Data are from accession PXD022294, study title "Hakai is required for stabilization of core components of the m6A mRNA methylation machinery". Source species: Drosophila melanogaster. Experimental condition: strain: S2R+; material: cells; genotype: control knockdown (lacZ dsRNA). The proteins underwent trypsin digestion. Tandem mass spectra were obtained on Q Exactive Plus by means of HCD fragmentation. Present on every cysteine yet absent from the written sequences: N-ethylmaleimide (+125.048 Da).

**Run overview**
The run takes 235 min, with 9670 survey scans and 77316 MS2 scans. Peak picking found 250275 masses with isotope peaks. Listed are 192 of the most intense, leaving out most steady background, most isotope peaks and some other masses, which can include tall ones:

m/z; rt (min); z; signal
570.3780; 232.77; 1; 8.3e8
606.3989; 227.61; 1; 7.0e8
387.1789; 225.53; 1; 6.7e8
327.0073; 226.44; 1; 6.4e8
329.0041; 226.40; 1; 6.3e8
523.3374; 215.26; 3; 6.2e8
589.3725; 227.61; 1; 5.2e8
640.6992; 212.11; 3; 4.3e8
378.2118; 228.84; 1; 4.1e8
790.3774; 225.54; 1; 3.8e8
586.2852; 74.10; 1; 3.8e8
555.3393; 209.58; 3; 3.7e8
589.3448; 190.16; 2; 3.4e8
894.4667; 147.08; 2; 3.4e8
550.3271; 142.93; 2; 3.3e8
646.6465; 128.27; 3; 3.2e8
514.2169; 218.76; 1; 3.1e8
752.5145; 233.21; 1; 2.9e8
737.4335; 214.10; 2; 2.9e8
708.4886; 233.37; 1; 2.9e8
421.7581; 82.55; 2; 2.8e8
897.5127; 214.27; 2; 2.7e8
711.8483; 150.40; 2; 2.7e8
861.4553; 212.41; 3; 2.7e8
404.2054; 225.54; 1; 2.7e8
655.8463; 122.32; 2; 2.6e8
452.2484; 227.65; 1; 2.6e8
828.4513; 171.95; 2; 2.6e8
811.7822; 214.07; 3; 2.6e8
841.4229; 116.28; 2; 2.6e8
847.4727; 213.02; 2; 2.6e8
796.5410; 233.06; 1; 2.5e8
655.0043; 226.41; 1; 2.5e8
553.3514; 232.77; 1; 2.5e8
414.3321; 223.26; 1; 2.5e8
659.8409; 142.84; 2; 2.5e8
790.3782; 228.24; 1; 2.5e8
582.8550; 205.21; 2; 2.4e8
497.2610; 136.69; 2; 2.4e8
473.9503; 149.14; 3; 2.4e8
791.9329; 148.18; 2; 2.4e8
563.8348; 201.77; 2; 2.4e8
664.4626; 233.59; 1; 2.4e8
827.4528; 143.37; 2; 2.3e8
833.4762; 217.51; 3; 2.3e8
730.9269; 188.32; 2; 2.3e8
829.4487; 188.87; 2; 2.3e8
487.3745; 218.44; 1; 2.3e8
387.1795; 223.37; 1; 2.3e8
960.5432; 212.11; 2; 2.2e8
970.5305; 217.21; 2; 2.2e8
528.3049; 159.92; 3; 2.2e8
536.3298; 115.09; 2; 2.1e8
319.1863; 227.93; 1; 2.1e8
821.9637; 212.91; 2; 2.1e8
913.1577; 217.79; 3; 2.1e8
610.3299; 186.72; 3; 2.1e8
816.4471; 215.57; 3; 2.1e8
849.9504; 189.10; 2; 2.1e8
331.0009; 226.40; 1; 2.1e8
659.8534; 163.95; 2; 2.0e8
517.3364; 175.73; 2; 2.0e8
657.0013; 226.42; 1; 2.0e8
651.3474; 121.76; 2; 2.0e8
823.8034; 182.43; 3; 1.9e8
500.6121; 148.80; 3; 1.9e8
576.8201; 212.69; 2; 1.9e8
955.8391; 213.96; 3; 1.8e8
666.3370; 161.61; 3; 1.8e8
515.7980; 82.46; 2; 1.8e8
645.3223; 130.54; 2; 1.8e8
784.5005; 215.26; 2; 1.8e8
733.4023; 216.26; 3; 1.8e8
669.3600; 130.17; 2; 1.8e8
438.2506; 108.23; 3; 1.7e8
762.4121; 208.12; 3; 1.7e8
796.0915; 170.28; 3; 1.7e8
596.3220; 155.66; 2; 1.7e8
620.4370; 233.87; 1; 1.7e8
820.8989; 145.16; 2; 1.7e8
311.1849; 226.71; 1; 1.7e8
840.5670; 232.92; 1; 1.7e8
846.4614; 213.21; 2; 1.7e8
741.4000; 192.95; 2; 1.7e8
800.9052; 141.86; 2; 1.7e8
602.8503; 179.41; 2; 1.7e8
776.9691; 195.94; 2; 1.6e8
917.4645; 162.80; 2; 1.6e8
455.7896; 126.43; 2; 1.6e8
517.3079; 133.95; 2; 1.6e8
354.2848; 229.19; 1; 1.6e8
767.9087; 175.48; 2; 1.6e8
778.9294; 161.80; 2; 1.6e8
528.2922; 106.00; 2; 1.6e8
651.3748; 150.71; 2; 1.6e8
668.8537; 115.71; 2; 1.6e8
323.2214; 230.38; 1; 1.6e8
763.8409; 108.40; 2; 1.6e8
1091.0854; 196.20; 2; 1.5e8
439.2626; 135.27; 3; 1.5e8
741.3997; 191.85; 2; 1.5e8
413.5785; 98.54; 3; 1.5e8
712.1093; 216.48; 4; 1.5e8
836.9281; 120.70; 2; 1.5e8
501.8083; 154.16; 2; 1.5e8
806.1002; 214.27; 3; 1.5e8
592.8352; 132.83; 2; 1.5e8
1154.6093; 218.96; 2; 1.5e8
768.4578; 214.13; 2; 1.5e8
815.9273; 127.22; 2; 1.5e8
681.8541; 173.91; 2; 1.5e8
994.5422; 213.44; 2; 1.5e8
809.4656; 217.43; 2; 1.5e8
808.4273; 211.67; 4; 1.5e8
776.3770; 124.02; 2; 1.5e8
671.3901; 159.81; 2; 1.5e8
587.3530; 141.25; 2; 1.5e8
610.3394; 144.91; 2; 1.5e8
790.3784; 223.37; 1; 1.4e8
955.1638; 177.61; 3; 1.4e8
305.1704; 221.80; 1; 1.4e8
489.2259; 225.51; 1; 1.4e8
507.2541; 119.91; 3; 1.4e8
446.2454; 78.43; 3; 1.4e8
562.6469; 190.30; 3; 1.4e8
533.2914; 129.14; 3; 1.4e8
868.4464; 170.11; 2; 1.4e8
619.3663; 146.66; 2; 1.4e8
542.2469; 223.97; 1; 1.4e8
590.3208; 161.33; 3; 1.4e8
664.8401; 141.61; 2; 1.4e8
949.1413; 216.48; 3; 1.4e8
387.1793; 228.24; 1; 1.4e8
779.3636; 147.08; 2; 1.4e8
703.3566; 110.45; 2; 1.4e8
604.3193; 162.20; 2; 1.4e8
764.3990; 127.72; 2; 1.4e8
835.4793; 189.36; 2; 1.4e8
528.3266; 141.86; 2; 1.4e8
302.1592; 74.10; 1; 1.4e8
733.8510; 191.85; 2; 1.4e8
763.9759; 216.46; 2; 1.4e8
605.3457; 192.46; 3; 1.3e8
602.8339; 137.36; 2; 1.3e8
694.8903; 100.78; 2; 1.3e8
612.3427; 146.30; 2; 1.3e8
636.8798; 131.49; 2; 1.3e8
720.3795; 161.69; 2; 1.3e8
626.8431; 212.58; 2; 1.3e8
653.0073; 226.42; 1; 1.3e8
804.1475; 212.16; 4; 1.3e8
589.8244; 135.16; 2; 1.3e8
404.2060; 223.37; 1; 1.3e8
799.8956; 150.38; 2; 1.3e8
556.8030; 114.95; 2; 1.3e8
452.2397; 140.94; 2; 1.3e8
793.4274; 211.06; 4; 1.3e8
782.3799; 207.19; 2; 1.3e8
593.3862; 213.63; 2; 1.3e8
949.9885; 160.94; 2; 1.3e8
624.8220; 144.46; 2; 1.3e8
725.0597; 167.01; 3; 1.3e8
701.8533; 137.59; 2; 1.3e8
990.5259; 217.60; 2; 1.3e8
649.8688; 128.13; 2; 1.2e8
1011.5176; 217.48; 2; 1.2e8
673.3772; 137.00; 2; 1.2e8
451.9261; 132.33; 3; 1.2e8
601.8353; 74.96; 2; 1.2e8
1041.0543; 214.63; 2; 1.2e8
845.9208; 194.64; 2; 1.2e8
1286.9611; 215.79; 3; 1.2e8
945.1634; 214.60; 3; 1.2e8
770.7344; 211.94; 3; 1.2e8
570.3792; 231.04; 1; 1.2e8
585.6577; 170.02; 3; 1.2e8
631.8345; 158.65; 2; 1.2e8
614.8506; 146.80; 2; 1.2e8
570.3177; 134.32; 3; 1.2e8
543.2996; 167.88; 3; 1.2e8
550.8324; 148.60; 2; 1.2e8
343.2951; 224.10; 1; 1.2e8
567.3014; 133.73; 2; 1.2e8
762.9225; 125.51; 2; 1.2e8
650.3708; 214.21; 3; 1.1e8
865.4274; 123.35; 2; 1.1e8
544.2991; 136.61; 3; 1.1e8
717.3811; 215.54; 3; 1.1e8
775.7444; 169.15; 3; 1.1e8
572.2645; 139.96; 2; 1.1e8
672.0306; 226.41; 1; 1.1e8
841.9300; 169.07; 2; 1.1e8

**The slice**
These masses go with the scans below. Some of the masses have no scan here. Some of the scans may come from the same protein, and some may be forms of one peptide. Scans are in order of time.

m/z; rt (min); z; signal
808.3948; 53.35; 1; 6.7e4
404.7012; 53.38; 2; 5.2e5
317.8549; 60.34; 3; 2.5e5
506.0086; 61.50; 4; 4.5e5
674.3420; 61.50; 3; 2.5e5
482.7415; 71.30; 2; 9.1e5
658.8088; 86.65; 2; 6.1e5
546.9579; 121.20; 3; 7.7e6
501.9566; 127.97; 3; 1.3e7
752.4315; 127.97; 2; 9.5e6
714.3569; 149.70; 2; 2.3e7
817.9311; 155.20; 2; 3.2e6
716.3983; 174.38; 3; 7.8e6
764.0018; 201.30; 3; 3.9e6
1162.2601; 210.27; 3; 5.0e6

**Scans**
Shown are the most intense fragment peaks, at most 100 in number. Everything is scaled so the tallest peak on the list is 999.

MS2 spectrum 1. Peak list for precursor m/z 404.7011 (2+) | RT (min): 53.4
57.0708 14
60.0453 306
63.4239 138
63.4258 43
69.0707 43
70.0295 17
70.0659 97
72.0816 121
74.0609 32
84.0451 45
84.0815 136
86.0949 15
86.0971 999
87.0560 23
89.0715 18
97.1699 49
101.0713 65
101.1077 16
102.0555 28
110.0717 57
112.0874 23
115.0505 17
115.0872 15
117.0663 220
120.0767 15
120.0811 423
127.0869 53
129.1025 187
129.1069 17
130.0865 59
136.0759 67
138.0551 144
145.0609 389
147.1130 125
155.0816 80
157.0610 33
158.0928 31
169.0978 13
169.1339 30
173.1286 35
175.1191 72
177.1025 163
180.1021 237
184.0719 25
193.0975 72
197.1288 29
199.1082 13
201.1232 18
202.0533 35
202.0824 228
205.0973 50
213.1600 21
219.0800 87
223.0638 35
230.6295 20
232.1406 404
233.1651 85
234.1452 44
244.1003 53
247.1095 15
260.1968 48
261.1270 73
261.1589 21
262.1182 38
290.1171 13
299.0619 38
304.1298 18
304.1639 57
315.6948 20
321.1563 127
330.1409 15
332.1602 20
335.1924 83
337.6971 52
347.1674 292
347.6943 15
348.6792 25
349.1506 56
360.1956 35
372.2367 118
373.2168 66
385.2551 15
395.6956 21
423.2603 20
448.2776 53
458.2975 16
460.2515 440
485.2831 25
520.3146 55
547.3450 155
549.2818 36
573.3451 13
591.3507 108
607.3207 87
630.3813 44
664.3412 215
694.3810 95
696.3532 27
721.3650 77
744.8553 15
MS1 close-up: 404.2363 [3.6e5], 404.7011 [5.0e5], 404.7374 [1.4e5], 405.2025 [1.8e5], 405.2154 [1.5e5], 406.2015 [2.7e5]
Peak annotations: y1 +R 175.12; y2 +G 232.14; y3 +D 347.17; y4 +I 460.25; y4 2+ 230.63; y5 +F 607.32; y5 2+ 304.16; y6 +G 664.34; y7 +G 721.37; b2 +SG 145.06; b3 +G 202.08; b4 +F 349.15; y1-NH3 158.09; y3-NH3 330.14; b3-H2O 184.07; a1 60.05; a2 117.07; a4 321.16; precursor-H2O 2+ 395.70; int GG-CO 87.06; int GG 115.05; int GF-CO 177.10; int GF 205.10; int FI-CO 233.17; int FI 261.16; int GGF 262.12; Imm-L/I 86.10; Imm-R-NH3 112.09; Imm-F 120.08
Putative peptide: SGGFIDGR
Conf.: confident, 99%
Alternatives: none close
Source protein: DNA-directed RNA polymerase I subunit RPA1 (RpI1, P91875)
Another precursor seems to contribute: IM[Oxidation]VITSK [z=2] - y1 147.11; y2 234.15; b2 261.13; y3 335.19; b3 360.20; y4 448.28; y5 547.35; y6 694.38

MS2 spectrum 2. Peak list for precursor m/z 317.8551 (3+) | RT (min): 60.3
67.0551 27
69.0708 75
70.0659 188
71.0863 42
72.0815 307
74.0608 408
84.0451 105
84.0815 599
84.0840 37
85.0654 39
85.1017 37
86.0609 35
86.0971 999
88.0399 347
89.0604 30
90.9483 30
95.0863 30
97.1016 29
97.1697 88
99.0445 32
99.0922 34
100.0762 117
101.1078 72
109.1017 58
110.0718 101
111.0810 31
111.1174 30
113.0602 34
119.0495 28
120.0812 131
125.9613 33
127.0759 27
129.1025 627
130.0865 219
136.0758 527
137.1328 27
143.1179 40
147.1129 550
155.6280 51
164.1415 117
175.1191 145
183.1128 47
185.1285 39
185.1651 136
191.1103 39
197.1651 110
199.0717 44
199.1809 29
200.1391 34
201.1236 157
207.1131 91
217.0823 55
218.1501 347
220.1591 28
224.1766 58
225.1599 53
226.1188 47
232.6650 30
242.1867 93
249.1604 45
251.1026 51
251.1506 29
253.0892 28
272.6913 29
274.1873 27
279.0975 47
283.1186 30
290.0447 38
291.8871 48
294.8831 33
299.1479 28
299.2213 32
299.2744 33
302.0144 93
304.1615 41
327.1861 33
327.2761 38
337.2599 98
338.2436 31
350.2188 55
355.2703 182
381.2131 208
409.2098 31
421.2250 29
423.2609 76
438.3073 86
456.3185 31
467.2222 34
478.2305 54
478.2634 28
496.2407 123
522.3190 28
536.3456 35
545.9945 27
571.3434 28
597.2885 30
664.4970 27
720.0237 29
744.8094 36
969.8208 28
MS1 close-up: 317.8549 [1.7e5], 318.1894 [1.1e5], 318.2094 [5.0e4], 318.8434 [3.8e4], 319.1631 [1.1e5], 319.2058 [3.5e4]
Peak annotations: y1 +K 147.11; y1 2+ 74.06; y2 +A 218.15; y3 +Y 381.21; y3 2+ 191.11; y4 +D 496.24; y5 +T 597.29; y5 2+ 299.15; b2 +KL 242.19; b3 +I 355.27; b4 +T 456.32; b5 +D 571.34; y1-H2O 129.10; y1-NH3 130.09; y2-H2O 200.14; y2-NH3 201.12; y4-H2O 478.23; b2-H2O 224.18; b2-NH3 225.16; b3-H2O 337.26; b3-NH3 338.24; b4-H2O 438.31; a1 101.11; a3 327.28; int TD-H2O 199.07; int TD 217.08; int DY-CO 251.10; int DY 279.10; Imm-K-NH3 84.08; Imm-L/I 86.10; Imm-D 88.04; Imm-Y 136.08
Putative peptide: KLITDYAK
Conf.: confident, 99%
Alternatives: none close
Source protein: DNA-directed RNA polymerase I subunit RPA1 (RpI1, P91875)

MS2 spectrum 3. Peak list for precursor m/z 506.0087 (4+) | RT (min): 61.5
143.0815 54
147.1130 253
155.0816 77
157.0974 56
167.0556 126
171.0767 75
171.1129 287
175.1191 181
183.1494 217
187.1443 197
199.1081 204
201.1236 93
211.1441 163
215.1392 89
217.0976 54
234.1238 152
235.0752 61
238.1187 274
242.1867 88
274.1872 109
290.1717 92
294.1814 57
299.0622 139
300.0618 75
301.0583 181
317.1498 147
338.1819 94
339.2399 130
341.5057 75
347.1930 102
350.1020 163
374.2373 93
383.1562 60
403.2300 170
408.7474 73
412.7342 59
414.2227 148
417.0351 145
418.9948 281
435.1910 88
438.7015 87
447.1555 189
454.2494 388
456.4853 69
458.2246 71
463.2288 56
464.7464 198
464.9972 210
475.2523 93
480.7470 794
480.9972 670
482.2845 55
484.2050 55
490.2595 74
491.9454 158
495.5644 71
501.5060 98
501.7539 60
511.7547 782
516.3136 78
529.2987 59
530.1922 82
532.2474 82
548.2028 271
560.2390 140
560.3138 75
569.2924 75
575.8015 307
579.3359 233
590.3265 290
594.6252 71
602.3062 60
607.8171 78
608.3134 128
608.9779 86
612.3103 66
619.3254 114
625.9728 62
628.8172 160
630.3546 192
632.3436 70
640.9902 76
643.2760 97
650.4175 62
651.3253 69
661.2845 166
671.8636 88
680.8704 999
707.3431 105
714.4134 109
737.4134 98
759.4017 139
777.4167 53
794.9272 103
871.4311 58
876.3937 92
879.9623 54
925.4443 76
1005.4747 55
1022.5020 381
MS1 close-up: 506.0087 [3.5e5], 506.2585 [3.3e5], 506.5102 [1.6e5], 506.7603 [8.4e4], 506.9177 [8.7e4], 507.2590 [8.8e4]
Peak annotations: y1 +K 147.11; y3 +AE 347.19; y4 +Q 475.25; y5 +H 612.31; y8 +GQQ 925.44; y8 2+ 463.23; y9 +P 1022.50; y9 2+ 511.75; y9 3+ 341.51; y10 2+ +K 575.80; y11 2+ +I 632.34; y12 2+ +P 680.87; y12 3+ 454.25; y13 2+ +I 737.41; y13 3+ 491.95; y14 2+ +D 794.93; y16 3+ +SM[Oxidation] 608.31; y16 4+ 456.49; y17 4+ +P 480.75; b2 +TP 199.11; b5 +SM[Oxidation]D 548.20; b6 +I 661.28; b8 +PI 871.43; y4-NH3 458.22; y9-NH3 1005.47; y12-H2O 2+ 671.86; b5-CH4SO 484.21; b5-H2O 530.19; b6-H2O 643.28; a2 171.11; precursor-H2O 4+ 501.51; precursor-NH3 4+ 501.75; int PIK 339.24; int SM[Oxidation]D 350.10; int PSM[Oxidation]D 447.16; int PSM[Oxidation]DI 560.24; y17 4+ M+1 481.00
Putative peptide: TPSM[Oxidation]DIPIKPGQQHQAEK
Conf.: confident, 99%
Alternatives: none close
Source protein: DNA-directed RNA polymerase I subunit RPA1 (RpI1, P91875)
Another precursor seems to contribute: LKESATQENIEVR [z=3] - y1 175.12; b2 242.19; y2 274.19; y3 403.23; y4 516.31; b5 529.30; y5 630.35; y6 759.40

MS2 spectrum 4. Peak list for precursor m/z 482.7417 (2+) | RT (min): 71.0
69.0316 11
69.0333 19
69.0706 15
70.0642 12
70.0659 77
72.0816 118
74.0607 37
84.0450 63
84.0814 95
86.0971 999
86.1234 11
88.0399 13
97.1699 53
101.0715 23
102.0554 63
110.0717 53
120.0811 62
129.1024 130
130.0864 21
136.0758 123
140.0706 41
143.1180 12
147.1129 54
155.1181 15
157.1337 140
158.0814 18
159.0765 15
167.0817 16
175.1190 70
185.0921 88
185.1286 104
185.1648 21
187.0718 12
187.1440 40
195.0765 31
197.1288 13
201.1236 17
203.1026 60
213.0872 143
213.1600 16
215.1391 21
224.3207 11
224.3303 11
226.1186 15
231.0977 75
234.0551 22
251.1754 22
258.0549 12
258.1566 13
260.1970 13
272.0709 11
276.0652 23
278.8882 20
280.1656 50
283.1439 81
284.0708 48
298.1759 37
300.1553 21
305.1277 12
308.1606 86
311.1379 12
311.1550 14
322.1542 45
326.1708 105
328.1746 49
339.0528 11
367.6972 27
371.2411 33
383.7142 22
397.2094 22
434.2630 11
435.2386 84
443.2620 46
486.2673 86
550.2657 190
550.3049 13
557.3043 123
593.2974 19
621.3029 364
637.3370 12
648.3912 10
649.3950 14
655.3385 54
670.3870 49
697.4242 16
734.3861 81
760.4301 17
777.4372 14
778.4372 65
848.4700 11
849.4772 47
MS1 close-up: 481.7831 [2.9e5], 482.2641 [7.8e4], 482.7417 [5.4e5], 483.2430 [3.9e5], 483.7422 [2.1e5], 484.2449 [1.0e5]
Peak annotations: y1 +R 175.12; y2 +M[Oxidation] 322.15; y3 +I 435.24; y4 +D 550.27; y5 +A 621.30; y5 2+ 311.16; y6 +I 734.39; y6 2+ 367.70; b2 +ET 231.10; y2-CH4SO 258.16; y2-NH3 305.13; y3-CH4SO 371.24; y4-CH4SO 486.27; y5-CH4SO 557.30; y6-CH4SO 670.39; b2-H2O 213.09; b3-H2O 326.17; b4-H2O 397.21; a1 102.06; a2 203.10; int AD-CO 159.08; int AD 187.07; int TI-CO 187.14; int TI-H2O 197.13; int TI 215.14; int IAD 300.16; Imm-T 74.06; Imm-E-H2O 84.05; Imm-L/I 86.10; Imm-D 88.04
Putative peptide: ETIADIM[Oxidation]R
Conf.: confident, 99%
Alternatives: none close
Source protein: DNA-directed RNA polymerase I subunit RPA1 (RpI1, P91875)
Another precursor seems to contribute: LAETLSTVK [z=2] - y1 147.11; b2 185.13; y4 434.26; y6 648.39; y7 777.44; y8 848.47

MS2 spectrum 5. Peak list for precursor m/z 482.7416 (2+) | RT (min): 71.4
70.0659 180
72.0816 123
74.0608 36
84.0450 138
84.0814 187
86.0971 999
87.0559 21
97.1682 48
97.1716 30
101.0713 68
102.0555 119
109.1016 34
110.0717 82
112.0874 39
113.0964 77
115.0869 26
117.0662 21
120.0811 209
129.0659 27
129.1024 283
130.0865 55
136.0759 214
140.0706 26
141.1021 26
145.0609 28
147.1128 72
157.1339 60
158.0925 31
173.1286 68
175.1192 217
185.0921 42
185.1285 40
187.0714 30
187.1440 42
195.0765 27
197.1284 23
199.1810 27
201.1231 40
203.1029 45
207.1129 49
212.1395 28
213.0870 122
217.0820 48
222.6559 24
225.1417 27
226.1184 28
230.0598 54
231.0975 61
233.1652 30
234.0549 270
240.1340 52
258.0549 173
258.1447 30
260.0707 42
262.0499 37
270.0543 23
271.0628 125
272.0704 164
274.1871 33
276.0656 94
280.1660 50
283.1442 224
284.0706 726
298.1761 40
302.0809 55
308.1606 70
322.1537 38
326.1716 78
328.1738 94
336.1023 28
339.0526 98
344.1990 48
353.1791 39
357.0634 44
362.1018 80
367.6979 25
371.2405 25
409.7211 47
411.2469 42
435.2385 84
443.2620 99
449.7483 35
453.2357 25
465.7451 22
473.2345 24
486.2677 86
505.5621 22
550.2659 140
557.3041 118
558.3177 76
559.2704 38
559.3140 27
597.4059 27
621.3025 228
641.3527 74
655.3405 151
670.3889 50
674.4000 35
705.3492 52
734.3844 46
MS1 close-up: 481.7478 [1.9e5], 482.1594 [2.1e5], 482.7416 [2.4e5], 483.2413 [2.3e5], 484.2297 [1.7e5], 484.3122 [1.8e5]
Same precursor as scan 4 and at about the same time. Recurring here: that scan's b2, y1, y2, y3, y4, y5, y6 and y6 2+.
Peak annotations: y1 +R 175.12; y2 +M[Oxidation] 322.15; y3 +I 435.24; y4 +D 550.27; y5 +A 621.30; y6 +I 734.38; y6 2+ 367.70; b2 +ET 231.10; y1-NH3 158.09; y3-CH4SO 371.24; y4-CH4SO 486.27; y5-CH4SO 557.30; y6-CH4SO 670.39; b2-H2O 213.09; b3-H2O 326.17; a1 102.06; a2 203.10; Imm-T 74.06; Imm-E-H2O 84.05; Imm-L/I 86.10; Imm-R-NH3 112.09
Putative peptide: ETIADIM[Oxidation]R
Conf.: confident, 99%
Alternatives: none close
Source protein: DNA-directed RNA polymerase I subunit RPA1 (RpI1, P91875)

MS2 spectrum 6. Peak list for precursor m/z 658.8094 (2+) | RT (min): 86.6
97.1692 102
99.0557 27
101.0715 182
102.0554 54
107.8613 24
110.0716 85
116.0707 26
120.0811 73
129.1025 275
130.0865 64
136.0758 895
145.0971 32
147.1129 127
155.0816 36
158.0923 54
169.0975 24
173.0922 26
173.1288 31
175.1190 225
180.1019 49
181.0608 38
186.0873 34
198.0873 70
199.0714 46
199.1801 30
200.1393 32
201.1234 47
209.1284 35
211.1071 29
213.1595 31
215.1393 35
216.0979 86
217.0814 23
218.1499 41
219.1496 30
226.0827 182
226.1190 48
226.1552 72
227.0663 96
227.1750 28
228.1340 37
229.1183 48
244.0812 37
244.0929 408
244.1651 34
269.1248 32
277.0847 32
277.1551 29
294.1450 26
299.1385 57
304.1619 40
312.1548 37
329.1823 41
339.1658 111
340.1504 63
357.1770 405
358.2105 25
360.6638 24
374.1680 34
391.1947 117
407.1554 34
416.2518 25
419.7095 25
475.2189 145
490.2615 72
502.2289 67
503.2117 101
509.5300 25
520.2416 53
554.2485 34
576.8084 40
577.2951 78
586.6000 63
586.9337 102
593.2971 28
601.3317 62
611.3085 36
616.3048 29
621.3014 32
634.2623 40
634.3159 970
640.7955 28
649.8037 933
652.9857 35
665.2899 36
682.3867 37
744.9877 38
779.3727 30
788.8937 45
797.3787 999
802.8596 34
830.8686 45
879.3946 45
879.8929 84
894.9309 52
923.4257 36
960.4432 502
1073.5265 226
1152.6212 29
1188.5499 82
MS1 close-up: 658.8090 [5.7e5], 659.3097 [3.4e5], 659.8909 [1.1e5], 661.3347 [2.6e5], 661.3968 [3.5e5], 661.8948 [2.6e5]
Peak annotations: y1 +R 175.12; y2 +E 304.16; y3 +S 391.19; y4 +V 490.26; y5 +S 577.30; y6 +G 634.32; y7 +Y 797.38; y8 +Y 960.44; y9 +L 1073.53; y10 +D 1188.55; b2 +QD 244.09; b3 +L 357.18; b4 +Y 520.24; y1-NH3 158.09; y3-NH3 374.17; y6-H2O 616.30; y7-H2O 779.37; b2-H2O 226.08; b2-NH3 227.07; b3-H2O 339.17; b3-NH3 340.15; b4-H2O 502.23; b4-NH3 503.21; b5-H2O 665.29; a1 101.07; a2 216.10; a3 329.18; precursor-H2O 2+ 649.80; int SE-H2O 199.07; int DL-CO 201.12; int SE 217.08; int DL 229.12; int LY 277.16; Imm-E 102.06; Imm-Y 136.08
Putative peptide: QDLYYGSVSER
Conf.: confident, 99%
Alternatives: none close
Source protein: DNA-directed RNA polymerase I subunit RPA1 (RpI1, P91875)

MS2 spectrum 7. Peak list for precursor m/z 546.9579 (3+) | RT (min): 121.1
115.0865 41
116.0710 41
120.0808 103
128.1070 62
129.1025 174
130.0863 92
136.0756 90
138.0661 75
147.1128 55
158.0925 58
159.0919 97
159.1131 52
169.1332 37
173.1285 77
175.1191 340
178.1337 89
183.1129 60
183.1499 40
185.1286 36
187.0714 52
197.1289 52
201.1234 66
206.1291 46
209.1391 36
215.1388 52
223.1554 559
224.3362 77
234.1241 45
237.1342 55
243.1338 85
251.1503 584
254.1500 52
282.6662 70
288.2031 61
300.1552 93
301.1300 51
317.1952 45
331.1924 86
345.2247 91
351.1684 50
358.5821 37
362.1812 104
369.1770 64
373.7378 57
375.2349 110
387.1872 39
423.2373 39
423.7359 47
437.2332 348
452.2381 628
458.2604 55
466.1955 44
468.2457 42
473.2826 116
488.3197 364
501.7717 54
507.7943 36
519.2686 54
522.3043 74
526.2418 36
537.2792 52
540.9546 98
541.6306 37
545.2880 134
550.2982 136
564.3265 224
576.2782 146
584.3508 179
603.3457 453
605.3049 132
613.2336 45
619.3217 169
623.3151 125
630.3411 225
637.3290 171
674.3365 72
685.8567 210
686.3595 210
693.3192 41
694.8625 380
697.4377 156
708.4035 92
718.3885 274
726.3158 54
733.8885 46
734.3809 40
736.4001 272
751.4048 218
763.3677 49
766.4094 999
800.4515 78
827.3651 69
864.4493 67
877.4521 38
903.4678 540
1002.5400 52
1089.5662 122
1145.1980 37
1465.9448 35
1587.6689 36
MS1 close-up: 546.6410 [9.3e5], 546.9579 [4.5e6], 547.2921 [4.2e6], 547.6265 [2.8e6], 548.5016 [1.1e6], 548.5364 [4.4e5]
Peak annotations: y1 +R 175.12; y3 +TV 375.23; y4 +L 488.32; y5 +D 603.35; y6 +Y 766.41; y7 +H 903.47; y7 2+ 452.24; y8 +V 1002.54; y8 2+ 501.77; y9 +S 1089.57; y9 2+ 545.29; y11 2+ +GL 630.34; y12 2+ +E 694.86; y13 2+ +L 751.40; b2 +HL 251.15; b5 +EGL 550.30; b6 +S 637.33; b7 +V 736.40; b8 2+ +H 437.23; b10 2+ +YD 576.28; y1-NH3 158.09; y12-H2O 2+ 685.86; b3-H2O 362.18; b6-H2O 619.32; b7-H2O 718.39; b12-H2O 2+ 674.34; a2 223.16; a5 522.30; a7 708.40; precursor-H2O 3+ 540.95; int LS-CO 173.13; int LS-H2O 183.11; int EG 187.07; int LT-H2O 197.13; int LS 201.12; int VH-CO 209.14; int LT 215.14; int VH 237.13; int LE 243.13; int LEG 300.16; int HY 301.13; int EGLS 387.19; Imm-Y 136.08; y12-H2O 2+ M+1 686.36
Putative peptide: HLEGLSVHYDLTVR
Conf.: confident, 99%
Alternatives: none close
Source protein: DNA-directed RNA polymerase I subunit RPA1 (RpI1, P91875)

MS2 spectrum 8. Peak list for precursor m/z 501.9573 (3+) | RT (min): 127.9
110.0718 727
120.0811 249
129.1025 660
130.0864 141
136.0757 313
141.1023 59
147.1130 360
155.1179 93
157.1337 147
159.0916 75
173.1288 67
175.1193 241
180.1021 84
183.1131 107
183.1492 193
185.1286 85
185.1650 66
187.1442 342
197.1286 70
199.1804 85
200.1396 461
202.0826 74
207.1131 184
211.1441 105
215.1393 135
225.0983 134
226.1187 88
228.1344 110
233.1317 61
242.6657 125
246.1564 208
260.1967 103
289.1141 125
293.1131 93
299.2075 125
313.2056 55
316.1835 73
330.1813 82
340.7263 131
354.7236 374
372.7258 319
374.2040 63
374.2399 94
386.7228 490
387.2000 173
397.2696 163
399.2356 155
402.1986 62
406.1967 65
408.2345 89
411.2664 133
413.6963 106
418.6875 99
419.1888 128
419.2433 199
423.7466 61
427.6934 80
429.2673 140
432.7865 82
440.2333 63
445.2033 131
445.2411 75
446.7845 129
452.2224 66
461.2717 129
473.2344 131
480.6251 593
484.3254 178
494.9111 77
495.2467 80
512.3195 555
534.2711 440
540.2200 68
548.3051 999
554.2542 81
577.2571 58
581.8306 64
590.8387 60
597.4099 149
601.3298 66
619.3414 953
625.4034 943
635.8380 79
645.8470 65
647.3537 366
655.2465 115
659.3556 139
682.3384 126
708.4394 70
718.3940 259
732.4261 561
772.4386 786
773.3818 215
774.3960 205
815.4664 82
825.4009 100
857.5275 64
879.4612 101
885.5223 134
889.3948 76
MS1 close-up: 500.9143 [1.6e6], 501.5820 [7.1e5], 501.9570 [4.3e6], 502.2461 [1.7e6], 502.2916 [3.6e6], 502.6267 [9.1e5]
Peak annotations: y1 +K 147.11; y2 +I 260.20; y3 +N 374.24; y4 +S 461.27; y5 +S 548.31; y6 +A 619.34; y7 +L 732.43; y8 +M[Oxidation] 879.46; y8 2+ 440.23; b3 +LRE 399.24; b4 +I 512.32; b5 +L 625.40; b5 2+ 313.21; b6 +M[Oxidation] 772.44; b6 2+ 386.72; b7 +L 885.52; y1-H2O 129.10; y1-NH3 130.09; y6-H2O 601.33; y8-CH4SO 815.47; y8-CH4SO 2+ 408.23; b6-CH4SO 708.44; a4 484.33; a5 597.41; a7 857.53; precursor-CH4SO 3+ 480.63; int SSN 289.11; int SSNI 402.20
Putative peptide: LREILM[Oxidation]LASSNIK
Conf.: confident, 99%
Alternatives: none close
Source protein: DNA-directed RNA polymerase I subunit RPA1 (RpI1, P91875)

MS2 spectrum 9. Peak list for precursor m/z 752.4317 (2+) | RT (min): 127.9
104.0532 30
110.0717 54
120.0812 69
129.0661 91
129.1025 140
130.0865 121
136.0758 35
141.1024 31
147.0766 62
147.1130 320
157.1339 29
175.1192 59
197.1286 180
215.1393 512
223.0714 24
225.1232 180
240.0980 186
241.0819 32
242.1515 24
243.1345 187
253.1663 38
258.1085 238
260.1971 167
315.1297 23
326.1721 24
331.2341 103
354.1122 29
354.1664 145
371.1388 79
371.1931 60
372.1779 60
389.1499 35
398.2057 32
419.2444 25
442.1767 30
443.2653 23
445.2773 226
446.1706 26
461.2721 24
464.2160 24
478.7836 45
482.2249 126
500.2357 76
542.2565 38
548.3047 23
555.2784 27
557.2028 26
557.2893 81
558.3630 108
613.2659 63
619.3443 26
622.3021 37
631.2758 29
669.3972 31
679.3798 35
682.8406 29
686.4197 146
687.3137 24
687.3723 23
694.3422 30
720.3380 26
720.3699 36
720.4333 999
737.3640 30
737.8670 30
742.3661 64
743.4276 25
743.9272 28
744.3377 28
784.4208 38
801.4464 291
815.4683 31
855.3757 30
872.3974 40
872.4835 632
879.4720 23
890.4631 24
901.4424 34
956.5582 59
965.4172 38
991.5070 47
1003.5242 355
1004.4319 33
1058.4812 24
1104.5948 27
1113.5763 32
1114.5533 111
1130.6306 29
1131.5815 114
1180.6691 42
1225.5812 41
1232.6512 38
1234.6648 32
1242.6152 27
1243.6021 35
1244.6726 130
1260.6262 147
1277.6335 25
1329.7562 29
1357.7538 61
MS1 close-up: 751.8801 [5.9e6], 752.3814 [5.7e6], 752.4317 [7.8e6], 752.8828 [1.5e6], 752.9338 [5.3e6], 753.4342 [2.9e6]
The same neutral mass as scan 8, in a different charge state and at about the same time. Recurring here: scan 8's y1, y2, y4, y5 and y6.
Peak annotations: y1 +K 147.11; y2 +I 260.20; y4 +SN 461.27; y5 +S 548.30; y6 +A 619.34; y11 1234.66; b7 2+ 443.27; b8 +A 956.56; b8 2+ 478.78; b10 +SS 1130.63; b11 +N 1244.67; b12 +I 1357.75; b12 2+ 679.38; y1-H2O 129.10; y1-NH3 130.09; y8-CH4SO 815.47; y12-NH3 2+ 687.37; b2-NH3 253.17; b11-CH4SO 1180.67; a12 1329.76; precursor-CH4SO 2+ 720.43; precursor-H2O 2+ 743.43; Imm-M 104.05; precursor-H2O 2+ M+1 743.93
Putative peptide: LREILM[Oxidation]LASSNIK
Conf.: fairly confident, 90%
Alternatives: none close
Source protein: DNA-directed RNA polymerase I subunit RPA1 (RpI1, P91875)
Another precursor seems to contribute: EIEQMADQINAIK [z=2] - b2 243.13; y3 331.23; b3 372.18; y4 445.28; b4 500.24; y5 558.36; b5 631.28; y6 686.42; y7 801.45; y8 872.48; y9 1003.52; b9 1058.48; y10 1131.58; y11 1260.63

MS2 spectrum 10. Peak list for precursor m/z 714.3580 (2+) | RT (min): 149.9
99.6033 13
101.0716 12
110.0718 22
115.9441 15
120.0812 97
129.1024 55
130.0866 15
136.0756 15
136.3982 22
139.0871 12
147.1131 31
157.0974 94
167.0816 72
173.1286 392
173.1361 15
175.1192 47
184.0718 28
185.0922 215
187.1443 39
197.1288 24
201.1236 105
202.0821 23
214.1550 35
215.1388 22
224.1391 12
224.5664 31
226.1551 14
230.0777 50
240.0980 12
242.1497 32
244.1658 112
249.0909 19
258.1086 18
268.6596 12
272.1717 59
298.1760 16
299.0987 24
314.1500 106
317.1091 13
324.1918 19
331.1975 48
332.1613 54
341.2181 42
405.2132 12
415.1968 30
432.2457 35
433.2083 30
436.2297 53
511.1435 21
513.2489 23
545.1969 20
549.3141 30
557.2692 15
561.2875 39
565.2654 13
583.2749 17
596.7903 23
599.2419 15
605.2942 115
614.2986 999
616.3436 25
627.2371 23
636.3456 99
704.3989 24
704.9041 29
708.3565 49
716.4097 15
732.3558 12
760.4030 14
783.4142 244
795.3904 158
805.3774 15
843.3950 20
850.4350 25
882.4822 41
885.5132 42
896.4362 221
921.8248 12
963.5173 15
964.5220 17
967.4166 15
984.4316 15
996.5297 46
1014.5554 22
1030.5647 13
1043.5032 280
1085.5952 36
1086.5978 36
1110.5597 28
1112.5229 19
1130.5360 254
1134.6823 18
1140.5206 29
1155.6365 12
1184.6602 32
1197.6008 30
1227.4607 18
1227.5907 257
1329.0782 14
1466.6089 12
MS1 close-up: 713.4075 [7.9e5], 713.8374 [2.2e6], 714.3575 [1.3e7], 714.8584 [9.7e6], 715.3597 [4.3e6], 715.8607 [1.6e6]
Peak annotations: y1 +K 147.11; y2 +P 244.17; y3 +S 331.20; y4 +T 432.25; y5 +E 561.29; y6 +F 708.36; y7 +S 795.39; y8 +T 896.44; y9 +F 1043.50; y10 +S 1130.54; y11 +P 1227.59; y11 2+ 614.30; b2 +SL 201.12; b3 +P 298.18; y1-H2O 129.10; y1-NH3 130.09; y2-H2O 226.16; y9-H2O 2+ 513.25; y10-H2O 1112.52; y11-H2O 2+ 605.29; a2 173.13; int PS-CO 157.10; int PS-H2O 167.08; int PS 185.09; int PSF-H2O 314.15; int PSF 332.16; int PSFT 433.21; Imm-F 120.08
Putative peptide: SLPSFTSFETSPK
Conf.: confident, 99%
Alternatives: none close
Source protein: DNA-directed RNA polymerase I subunit RPA1 (RpI1, P91875)

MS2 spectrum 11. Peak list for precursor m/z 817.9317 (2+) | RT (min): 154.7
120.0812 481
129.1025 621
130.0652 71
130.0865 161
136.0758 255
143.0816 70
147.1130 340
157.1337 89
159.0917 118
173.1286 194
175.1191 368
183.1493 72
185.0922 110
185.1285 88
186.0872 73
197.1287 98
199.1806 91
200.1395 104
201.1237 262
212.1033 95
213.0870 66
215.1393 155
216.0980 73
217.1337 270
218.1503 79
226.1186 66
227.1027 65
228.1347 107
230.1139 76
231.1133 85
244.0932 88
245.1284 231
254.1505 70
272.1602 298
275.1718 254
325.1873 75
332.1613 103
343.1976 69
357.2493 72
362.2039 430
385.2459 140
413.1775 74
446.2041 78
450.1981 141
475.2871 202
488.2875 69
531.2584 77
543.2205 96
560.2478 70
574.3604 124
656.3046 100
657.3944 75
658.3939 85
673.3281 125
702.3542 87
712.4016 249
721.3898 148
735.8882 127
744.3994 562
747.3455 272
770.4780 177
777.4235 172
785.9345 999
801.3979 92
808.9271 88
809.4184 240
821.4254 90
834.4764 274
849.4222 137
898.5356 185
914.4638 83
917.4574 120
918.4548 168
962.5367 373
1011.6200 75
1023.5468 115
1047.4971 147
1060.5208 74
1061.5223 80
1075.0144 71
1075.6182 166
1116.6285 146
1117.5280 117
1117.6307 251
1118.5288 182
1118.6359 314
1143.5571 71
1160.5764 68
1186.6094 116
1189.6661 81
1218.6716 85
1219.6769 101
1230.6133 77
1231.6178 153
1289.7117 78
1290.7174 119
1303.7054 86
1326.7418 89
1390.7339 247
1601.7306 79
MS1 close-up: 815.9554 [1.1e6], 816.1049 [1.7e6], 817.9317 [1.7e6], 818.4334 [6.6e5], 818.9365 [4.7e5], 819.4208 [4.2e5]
Peak annotations: y1 +K 147.11; y2 +A 218.15; y3 +G 275.17; y4 +S 362.20; y5 +L 475.29; y6 +V 574.36; y7 +M[Oxidation] 721.39; y8 +L 834.48; y9 +Q 962.54; y10 +L 1075.62; y11 +N 1189.67; y12 +N 1303.71; y13 +S 1390.73; y14 2+ +P 744.40; b2 +FP 245.13; b3 +S 332.16; b4 +N 446.20; b5 +N 560.25; b6 +L 673.33; b7 +Q 801.40; b10 +LM[Oxidation]V 1160.58; y1-H2O 129.10; y1-NH3 130.09; y2-H2O 200.14; y2-NH3 201.12; y7-CH4SO 657.39; y8-CH4SO 770.48; y9-CH4SO 898.54; y10-CH4SO 1011.62; y13-CH4SO 1326.74; y14-CH4SO 2+ 712.40; y14-NH3 2+ 735.89; b5-NH3 543.22; b6-NH3 656.30; b10-NH3 1143.56; a2 217.13; precursor-CH4SO 2+ 785.93; precursor-H2O 2+ 808.93; precursor-NH3 2+ 809.42; int SGA 216.10; int PSNN 413.18; Imm-F 120.08
Putative peptide: FPSNNLQLM[Oxidation]VLSGAK
Conf.: confident, 99%
Alternatives: none close
Source protein: DNA-directed RNA polymerase I subunit RPA1 (RpI1, P91875)

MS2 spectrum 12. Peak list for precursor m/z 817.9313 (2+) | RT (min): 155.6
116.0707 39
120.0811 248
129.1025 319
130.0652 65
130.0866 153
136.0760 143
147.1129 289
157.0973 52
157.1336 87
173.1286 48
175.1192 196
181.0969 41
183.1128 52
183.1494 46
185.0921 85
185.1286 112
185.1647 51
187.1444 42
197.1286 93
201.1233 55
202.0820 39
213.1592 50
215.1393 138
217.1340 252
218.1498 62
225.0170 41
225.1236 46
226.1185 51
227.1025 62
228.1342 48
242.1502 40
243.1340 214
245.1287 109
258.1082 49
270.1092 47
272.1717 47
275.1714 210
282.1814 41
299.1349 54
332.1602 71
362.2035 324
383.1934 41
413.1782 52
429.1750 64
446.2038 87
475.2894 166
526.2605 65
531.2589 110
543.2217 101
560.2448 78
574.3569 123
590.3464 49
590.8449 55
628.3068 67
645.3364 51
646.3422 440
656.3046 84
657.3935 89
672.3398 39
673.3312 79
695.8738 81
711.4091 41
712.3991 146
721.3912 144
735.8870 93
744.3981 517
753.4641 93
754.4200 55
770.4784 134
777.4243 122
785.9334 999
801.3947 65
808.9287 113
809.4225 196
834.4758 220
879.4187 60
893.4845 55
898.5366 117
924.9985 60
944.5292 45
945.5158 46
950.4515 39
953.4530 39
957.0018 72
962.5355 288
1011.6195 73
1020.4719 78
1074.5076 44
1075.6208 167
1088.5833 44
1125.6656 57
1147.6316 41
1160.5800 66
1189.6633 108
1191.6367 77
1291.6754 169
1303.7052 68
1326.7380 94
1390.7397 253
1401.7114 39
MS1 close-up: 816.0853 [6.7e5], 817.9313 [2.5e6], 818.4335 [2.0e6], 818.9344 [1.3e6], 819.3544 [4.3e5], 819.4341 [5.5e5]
Same precursor as scan 11. Recurring here: that scan's y7, y8, y9, y10, y11, y12, y13 and y14 2+.
Peak annotations: y1 +K 147.11; y2 +A 218.15; y3 +G 275.17; y4 +S 362.20; y5 +L 475.29; y6 +V 574.36; y7 +M[Oxidation] 721.39; y8 +L 834.48; y9 +Q 962.54; y10 +L 1075.62; y11 +N 1189.66; y12 +N 1303.71; y13 +S 1390.74; y13 2+ 695.87; y14 2+ +P 744.40; b2 +FP 245.13; b3 +S 332.16; b4 +N 446.20; b5 +N 560.24; b6 +L 673.33; b7 +Q 801.39; b10 +LM[Oxidation]V 1160.58; y1-H2O 129.10; y1-NH3 130.09; y2-NH3 201.12; y7-CH4SO 657.39; y8-CH4SO 770.48; y9-CH4SO 898.54; y9-H2O 944.53; y9-NH3 945.52; y10-CH4SO 1011.62; y11-CH4SO 1125.67; y13-CH4SO 1326.74; y14-CH4SO 2+ 712.40; y14-NH3 2+ 735.89; b4-NH3 429.18; b5-NH3 543.22; b6-NH3 656.30; a2 217.13; a6 645.34; precursor-CH4SO 2+ 785.93; precursor-H2O 2+ 808.93; precursor-NH3 2+ 809.42; int PS-CO 157.10; int PS 185.09; int VL-CO 185.16; int SN 202.08; int VL 213.16; int NL 228.13; int LQ 242.15; int PSN 299.13; int PSNN 413.18; int PSNNL 526.26; Imm-F 120.08
Putative peptide: FPSNNLQLM[Oxidation]VLSGAK
Conf.: confident, 99%
Alternatives: none close
Source protein: DNA-directed RNA polymerase I subunit RPA1 (RpI1, P91875)

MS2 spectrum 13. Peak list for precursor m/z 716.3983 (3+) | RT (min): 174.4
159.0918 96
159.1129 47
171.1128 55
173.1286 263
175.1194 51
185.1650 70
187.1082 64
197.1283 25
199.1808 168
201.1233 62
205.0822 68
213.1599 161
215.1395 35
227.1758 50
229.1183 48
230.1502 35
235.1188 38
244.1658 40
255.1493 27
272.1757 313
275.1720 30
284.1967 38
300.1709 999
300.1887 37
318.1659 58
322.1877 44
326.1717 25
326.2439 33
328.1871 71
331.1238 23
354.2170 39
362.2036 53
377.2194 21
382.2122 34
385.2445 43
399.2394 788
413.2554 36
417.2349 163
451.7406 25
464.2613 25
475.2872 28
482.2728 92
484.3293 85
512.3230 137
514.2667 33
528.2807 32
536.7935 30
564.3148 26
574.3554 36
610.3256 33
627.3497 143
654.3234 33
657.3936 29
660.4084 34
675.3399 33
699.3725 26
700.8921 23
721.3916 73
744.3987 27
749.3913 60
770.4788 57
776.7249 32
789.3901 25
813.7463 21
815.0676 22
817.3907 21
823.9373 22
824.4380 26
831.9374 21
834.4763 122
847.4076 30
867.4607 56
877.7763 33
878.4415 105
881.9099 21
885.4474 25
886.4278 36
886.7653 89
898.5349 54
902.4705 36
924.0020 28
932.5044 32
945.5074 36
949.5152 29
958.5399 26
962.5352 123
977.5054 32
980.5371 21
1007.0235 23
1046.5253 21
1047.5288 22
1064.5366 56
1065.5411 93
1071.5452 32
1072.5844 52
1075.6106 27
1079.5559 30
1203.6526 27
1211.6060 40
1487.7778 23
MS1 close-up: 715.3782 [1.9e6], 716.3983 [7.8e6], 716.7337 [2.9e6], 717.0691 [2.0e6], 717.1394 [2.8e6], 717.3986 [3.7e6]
Relative to scan 11, this peptide measures about 512.32 Da heavier. The peaks in common include scan 11's y4, y5, y6, y7, y8, y9, y10 and y14 2+. Shifted by that mass: scan 11's b4 to 958.54 (b9 here), b5 to 1072.58 (b10 here).
Peak annotations: y3 +GAK 275.17; y4 +S 362.20; y5 +L 475.29; y6 +V 574.36; y7 +M[Oxidation] 721.39; y8 +L 834.48; y9 +Q 962.54; y10 +L 1075.61; y14 1487.78; y14 2+ 744.40; y17 2+ +TKF 932.50; b2 +GL 171.11; b3 +I 284.20; b4 +T 385.24; b6 +KF 660.41; b9 +PSN 958.54; b10 +N 1072.58; b10 2+ 536.79; y2-NH3 201.12; y7-CH4SO 657.39; y8-CH4SO 770.48; y9-CH4SO 898.53; y9-NH3 945.51; y18-NH3 2+ 980.54; b10-NH3 2+ 528.28
Putative peptide: GLITKFPSNNLQLM[Oxidation]VLSGAK
Conf.: fairly confident, 90%
Alternatives: none close
Source protein: DNA-directed RNA polymerase I subunit RPA1 (RpI1, P91875)

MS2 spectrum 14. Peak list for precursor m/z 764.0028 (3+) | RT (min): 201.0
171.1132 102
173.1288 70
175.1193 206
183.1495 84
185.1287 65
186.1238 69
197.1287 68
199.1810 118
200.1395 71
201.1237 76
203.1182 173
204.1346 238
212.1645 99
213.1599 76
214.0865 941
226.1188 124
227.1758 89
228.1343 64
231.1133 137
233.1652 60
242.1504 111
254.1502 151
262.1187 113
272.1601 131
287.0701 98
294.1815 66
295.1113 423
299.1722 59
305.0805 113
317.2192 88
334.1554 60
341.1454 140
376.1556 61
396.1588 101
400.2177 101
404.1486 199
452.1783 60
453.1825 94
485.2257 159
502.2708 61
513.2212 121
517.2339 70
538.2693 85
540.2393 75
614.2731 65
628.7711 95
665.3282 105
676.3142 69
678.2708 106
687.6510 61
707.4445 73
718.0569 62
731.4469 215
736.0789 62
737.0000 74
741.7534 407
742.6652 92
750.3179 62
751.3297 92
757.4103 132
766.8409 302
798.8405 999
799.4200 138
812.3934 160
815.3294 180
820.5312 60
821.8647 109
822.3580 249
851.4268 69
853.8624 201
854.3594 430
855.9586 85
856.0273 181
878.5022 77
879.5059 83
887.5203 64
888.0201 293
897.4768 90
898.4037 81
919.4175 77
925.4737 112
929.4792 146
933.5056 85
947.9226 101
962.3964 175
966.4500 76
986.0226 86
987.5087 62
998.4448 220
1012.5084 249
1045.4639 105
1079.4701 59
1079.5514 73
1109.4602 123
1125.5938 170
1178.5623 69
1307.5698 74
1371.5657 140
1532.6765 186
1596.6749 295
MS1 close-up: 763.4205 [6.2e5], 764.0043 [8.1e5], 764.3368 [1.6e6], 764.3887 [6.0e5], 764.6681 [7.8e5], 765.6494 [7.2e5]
Peak annotations: y1 +R 175.12; y5 678.27; y6 +H 815.33; y7 +F 962.40; y8 +F 1109.46; y9 2+ +F 628.77; y10 +D 1371.57; y11 2+ +Q 750.32; y12 +P 1596.67; y12 2+ 798.84; y15 2+ +GIQ 947.92; y16 2+ +T 998.44; b2 +FM[Oxidation] 295.11; b3 +T 396.16; b4 +G 453.18; y5-CH4SO 614.27; y6-CH4SO 751.33; y7-CH4SO 898.40; y8-CH4SO 1045.46; y10-CH4SO 1307.57; y12-CH4SO 1532.68; y12-CH4SO 2+ 766.84; y13-H2O 2+ 853.86; y13-NH3 2+ 854.36; y16-CH4SO 2+ 966.45; b2-CH4SO 231.11; b6-H2O 676.31; precursor-CH4SO 3+ 742.67; int TGI-H2O 254.15; int TGI 272.16; int GIQ 299.17; int PQD 341.15; int TGIQ 400.22
Putative peptide: FM[Oxidation]TGIQPQDFFFHCM[Oxidation]AGR
Conf.: confident, 99%
Alternatives: none close
Source protein: DNA-directed RNA polymerase I subunit RPA1 (RpI1, P91875)

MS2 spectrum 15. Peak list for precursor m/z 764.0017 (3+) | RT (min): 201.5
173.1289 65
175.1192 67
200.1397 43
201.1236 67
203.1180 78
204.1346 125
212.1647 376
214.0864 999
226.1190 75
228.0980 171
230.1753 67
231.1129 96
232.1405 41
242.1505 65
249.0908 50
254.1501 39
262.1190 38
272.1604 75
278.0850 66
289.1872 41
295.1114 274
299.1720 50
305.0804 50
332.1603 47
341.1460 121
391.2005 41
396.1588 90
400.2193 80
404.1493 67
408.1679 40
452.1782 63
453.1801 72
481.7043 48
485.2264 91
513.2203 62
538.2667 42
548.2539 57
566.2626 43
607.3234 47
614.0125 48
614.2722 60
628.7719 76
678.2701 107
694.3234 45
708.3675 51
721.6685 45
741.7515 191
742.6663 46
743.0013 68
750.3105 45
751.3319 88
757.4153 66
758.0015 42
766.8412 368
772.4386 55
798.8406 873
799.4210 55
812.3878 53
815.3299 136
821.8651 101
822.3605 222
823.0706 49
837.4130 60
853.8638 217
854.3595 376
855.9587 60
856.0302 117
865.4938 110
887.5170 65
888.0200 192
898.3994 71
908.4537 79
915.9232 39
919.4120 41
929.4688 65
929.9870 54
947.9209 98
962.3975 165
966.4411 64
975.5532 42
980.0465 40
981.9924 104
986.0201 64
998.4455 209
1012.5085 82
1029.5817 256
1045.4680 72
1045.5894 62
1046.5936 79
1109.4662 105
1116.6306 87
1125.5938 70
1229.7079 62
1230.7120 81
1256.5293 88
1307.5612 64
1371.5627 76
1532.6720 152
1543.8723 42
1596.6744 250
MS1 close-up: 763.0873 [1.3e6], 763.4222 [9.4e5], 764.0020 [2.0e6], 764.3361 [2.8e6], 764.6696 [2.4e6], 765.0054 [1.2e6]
Same precursor as scan 14 and at about the same time. The peaks in common include scan 14's y8, y9 2+, y10, y11 2+, y12, y12 2+, y15 2+ and y16 2+.
Peak annotations: y1 +R 175.12; y2 +G 232.14; y5 +CM[Oxidation]A 678.27; y6 +H 815.33; y6 2+ 408.17; y7 +F 962.40; y7 2+ 481.70; y8 +F 1109.47; y9 +F 1256.53; y9 2+ 628.77; y10 +D 1371.56; y11 2+ +Q 750.31; y12 +P 1596.67; y12 2+ 798.84; y14 2+ +IQ 919.41; y15 2+ +G 947.92; y16 2+ +T 998.45; b2 +FM[Oxidation] 295.11; b3 +T 396.16; b4 +G 453.18; b5 +I 566.26; b6 +Q 694.32; y5-CH4SO 614.27; y6-CH4SO 751.33; y7-CH4SO 898.40; y8-CH4SO 1045.47; y10-CH4SO 1307.56; y12-CH4SO 1532.67; y12-CH4SO 2+ 766.84; y13-H2O 2+ 853.86; y13-NH3 2+ 854.36; y15-CH4SO 2+ 915.92; y16-CH4SO 2+ 966.44; b2-CH4SO 231.11; b3-CH4SO 332.16; b5-H2O 548.25; a5 538.27; precursor-CH4SO 3+ 742.67; precursor-H2O 3+ 758.00; int TGI-H2O 254.15; int TGI 272.16; int GIQ 299.17; int PQD 341.15; int TGIQ 400.22; precursor-CH4SO 3+ M+1 743.00
Putative peptide: FM[Oxidation]TGIQPQDFFFHCM[Oxidation]AGR
Conf.: confident, 99%
Alternatives: none close
Source protein: DNA-directed RNA polymerase I subunit RPA1 (RpI1, P91875)

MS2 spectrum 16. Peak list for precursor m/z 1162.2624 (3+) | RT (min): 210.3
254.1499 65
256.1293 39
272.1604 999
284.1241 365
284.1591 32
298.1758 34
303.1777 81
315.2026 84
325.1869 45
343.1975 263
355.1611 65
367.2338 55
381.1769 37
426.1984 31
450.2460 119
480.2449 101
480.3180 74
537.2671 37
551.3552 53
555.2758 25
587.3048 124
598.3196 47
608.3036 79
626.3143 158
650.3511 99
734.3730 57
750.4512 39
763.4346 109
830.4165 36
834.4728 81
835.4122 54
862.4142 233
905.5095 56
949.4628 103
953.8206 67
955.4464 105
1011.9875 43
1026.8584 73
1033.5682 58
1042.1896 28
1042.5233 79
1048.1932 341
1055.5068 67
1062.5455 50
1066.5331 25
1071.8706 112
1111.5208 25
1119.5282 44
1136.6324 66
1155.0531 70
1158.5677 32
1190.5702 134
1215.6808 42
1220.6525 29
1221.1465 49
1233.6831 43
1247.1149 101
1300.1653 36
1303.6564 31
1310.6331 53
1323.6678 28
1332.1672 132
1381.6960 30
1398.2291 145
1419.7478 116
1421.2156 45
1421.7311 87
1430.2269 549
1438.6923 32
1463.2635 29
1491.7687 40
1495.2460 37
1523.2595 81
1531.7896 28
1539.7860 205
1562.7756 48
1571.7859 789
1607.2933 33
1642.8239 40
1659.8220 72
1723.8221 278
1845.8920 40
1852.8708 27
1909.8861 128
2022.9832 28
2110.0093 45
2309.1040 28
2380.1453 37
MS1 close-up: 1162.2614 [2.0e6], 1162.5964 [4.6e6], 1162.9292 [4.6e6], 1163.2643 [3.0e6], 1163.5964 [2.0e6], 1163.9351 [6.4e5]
Peak annotations: y3 +AGR 303.18; y4 +F 450.25; y5 +H 587.30; y6 +F 734.37; y8 +NT 949.46; y9 +L 1062.55; y11 +M[Oxidation]T 1310.63; y12 +Q 1438.69; y15 +PST 1723.82; y15 2+ 862.41; y16 +E 1852.87; y17 +G 1909.89; y17 2+ 955.45; y18 +I 2022.98; y18 2+ 1011.99; y19 +S 2110.01; y19 2+ 1055.51; y20 2+ +Q 1119.53; y21 +A 2309.10; y21 2+ 1155.05; y22 +A 2380.15; y22 2+ 1190.57; y23 2+ +I 1247.11; y24 2+ +L 1303.66; y25 2+ +G 1332.17; y26 2+ +V 1381.70; y27 2+ +P 1430.23; y29 2+ +GE 1523.26; y30 2+ +P 1571.79; y31 2+ +A 1607.29; y31 3+ 1071.87; y32 2+ +A 1642.82; b3 +SLA 272.16; b4 +A 343.20; b7 +PGE 626.31; y15-CH4SO 1659.82; y15-CH4SO 2+ 830.42; y17-CH4SO 1845.89; y22-CH4SO 2+ 1158.57; y25-CH4SO 2+ 1300.17; y27-CH4SO 2+ 1398.23; y27-H2O 2+ 1421.22; y30-CH4SO 2+ 1539.79; y30-H2O 2+ 1562.78; b3-H2O 254.15; b4-H2O 325.19; b7-H2O 608.30; a4 315.20; a7 598.32; int PGE 284.12; int APGE 355.16; int PVGL 367.23; int PGEP 381.18; int PGEPV 480.24; int PVGLI 480.32; int PGEPVG 537.27; int PVGLIA 551.36
Putative peptide: SLAAPGEPVGLIAAQSIGEPSTQM[Oxidation]TLNTFHFAGR
Conf.: fairly confident, 90%
Alternatives: none close
Source protein: DNA-directed RNA polymerase I subunit RPA1 (RpI1, P91875)

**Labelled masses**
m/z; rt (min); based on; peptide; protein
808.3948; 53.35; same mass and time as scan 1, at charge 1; SGGFIDGR; RpI1
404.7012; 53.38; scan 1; SGGFIDGR; RpI1
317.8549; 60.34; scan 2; KLITDYAK; RpI1
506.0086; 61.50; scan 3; TPSM[Oxidation]DIPIKPGQQHQAEK; RpI1
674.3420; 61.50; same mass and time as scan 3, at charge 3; TPSM[Oxidation]DIPIKPGQQHQAEK; RpI1
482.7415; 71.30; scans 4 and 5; ETIADIM[Oxidation]R; RpI1
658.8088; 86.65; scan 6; QDLYYGSVSER; RpI1
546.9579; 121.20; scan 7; HLEGLSVHYDLTVR; RpI1
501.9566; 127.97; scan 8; LREILM[Oxidation]LASSNIK; RpI1
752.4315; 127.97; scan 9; LREILM[Oxidation]LASSNIK; RpI1
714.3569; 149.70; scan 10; SLPSFTSFETSPK; RpI1
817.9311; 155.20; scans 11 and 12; FPSNNLQLM[Oxidation]VLSGAK; RpI1
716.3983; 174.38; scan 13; GLITKFPSNNLQLM[Oxidation]VLSGAK; RpI1
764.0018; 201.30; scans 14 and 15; FM[Oxidation]TGIQPQDFFFHCM[Oxidation]AGR; RpI1
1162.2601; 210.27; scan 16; SLAAPGEPVGLIAAQSIGEPSTQM[Oxidation]TLNTFHFAGR; RpI1

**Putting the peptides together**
- Scans 1, 2, 3, 4, 5, 6, 7, 8, 9, 10, 11, 12, 13, 14, 15 and 16: 12 peptides of DNA-directed RNA polymerase I subunit RPA1 (RpI1, P91875). These scans cover residues 862-881, 912-950, 973-986, 1130-1140, 1143-1150, 1157-1164, 1170-1203 and 1215-1245 of its 1642 residues.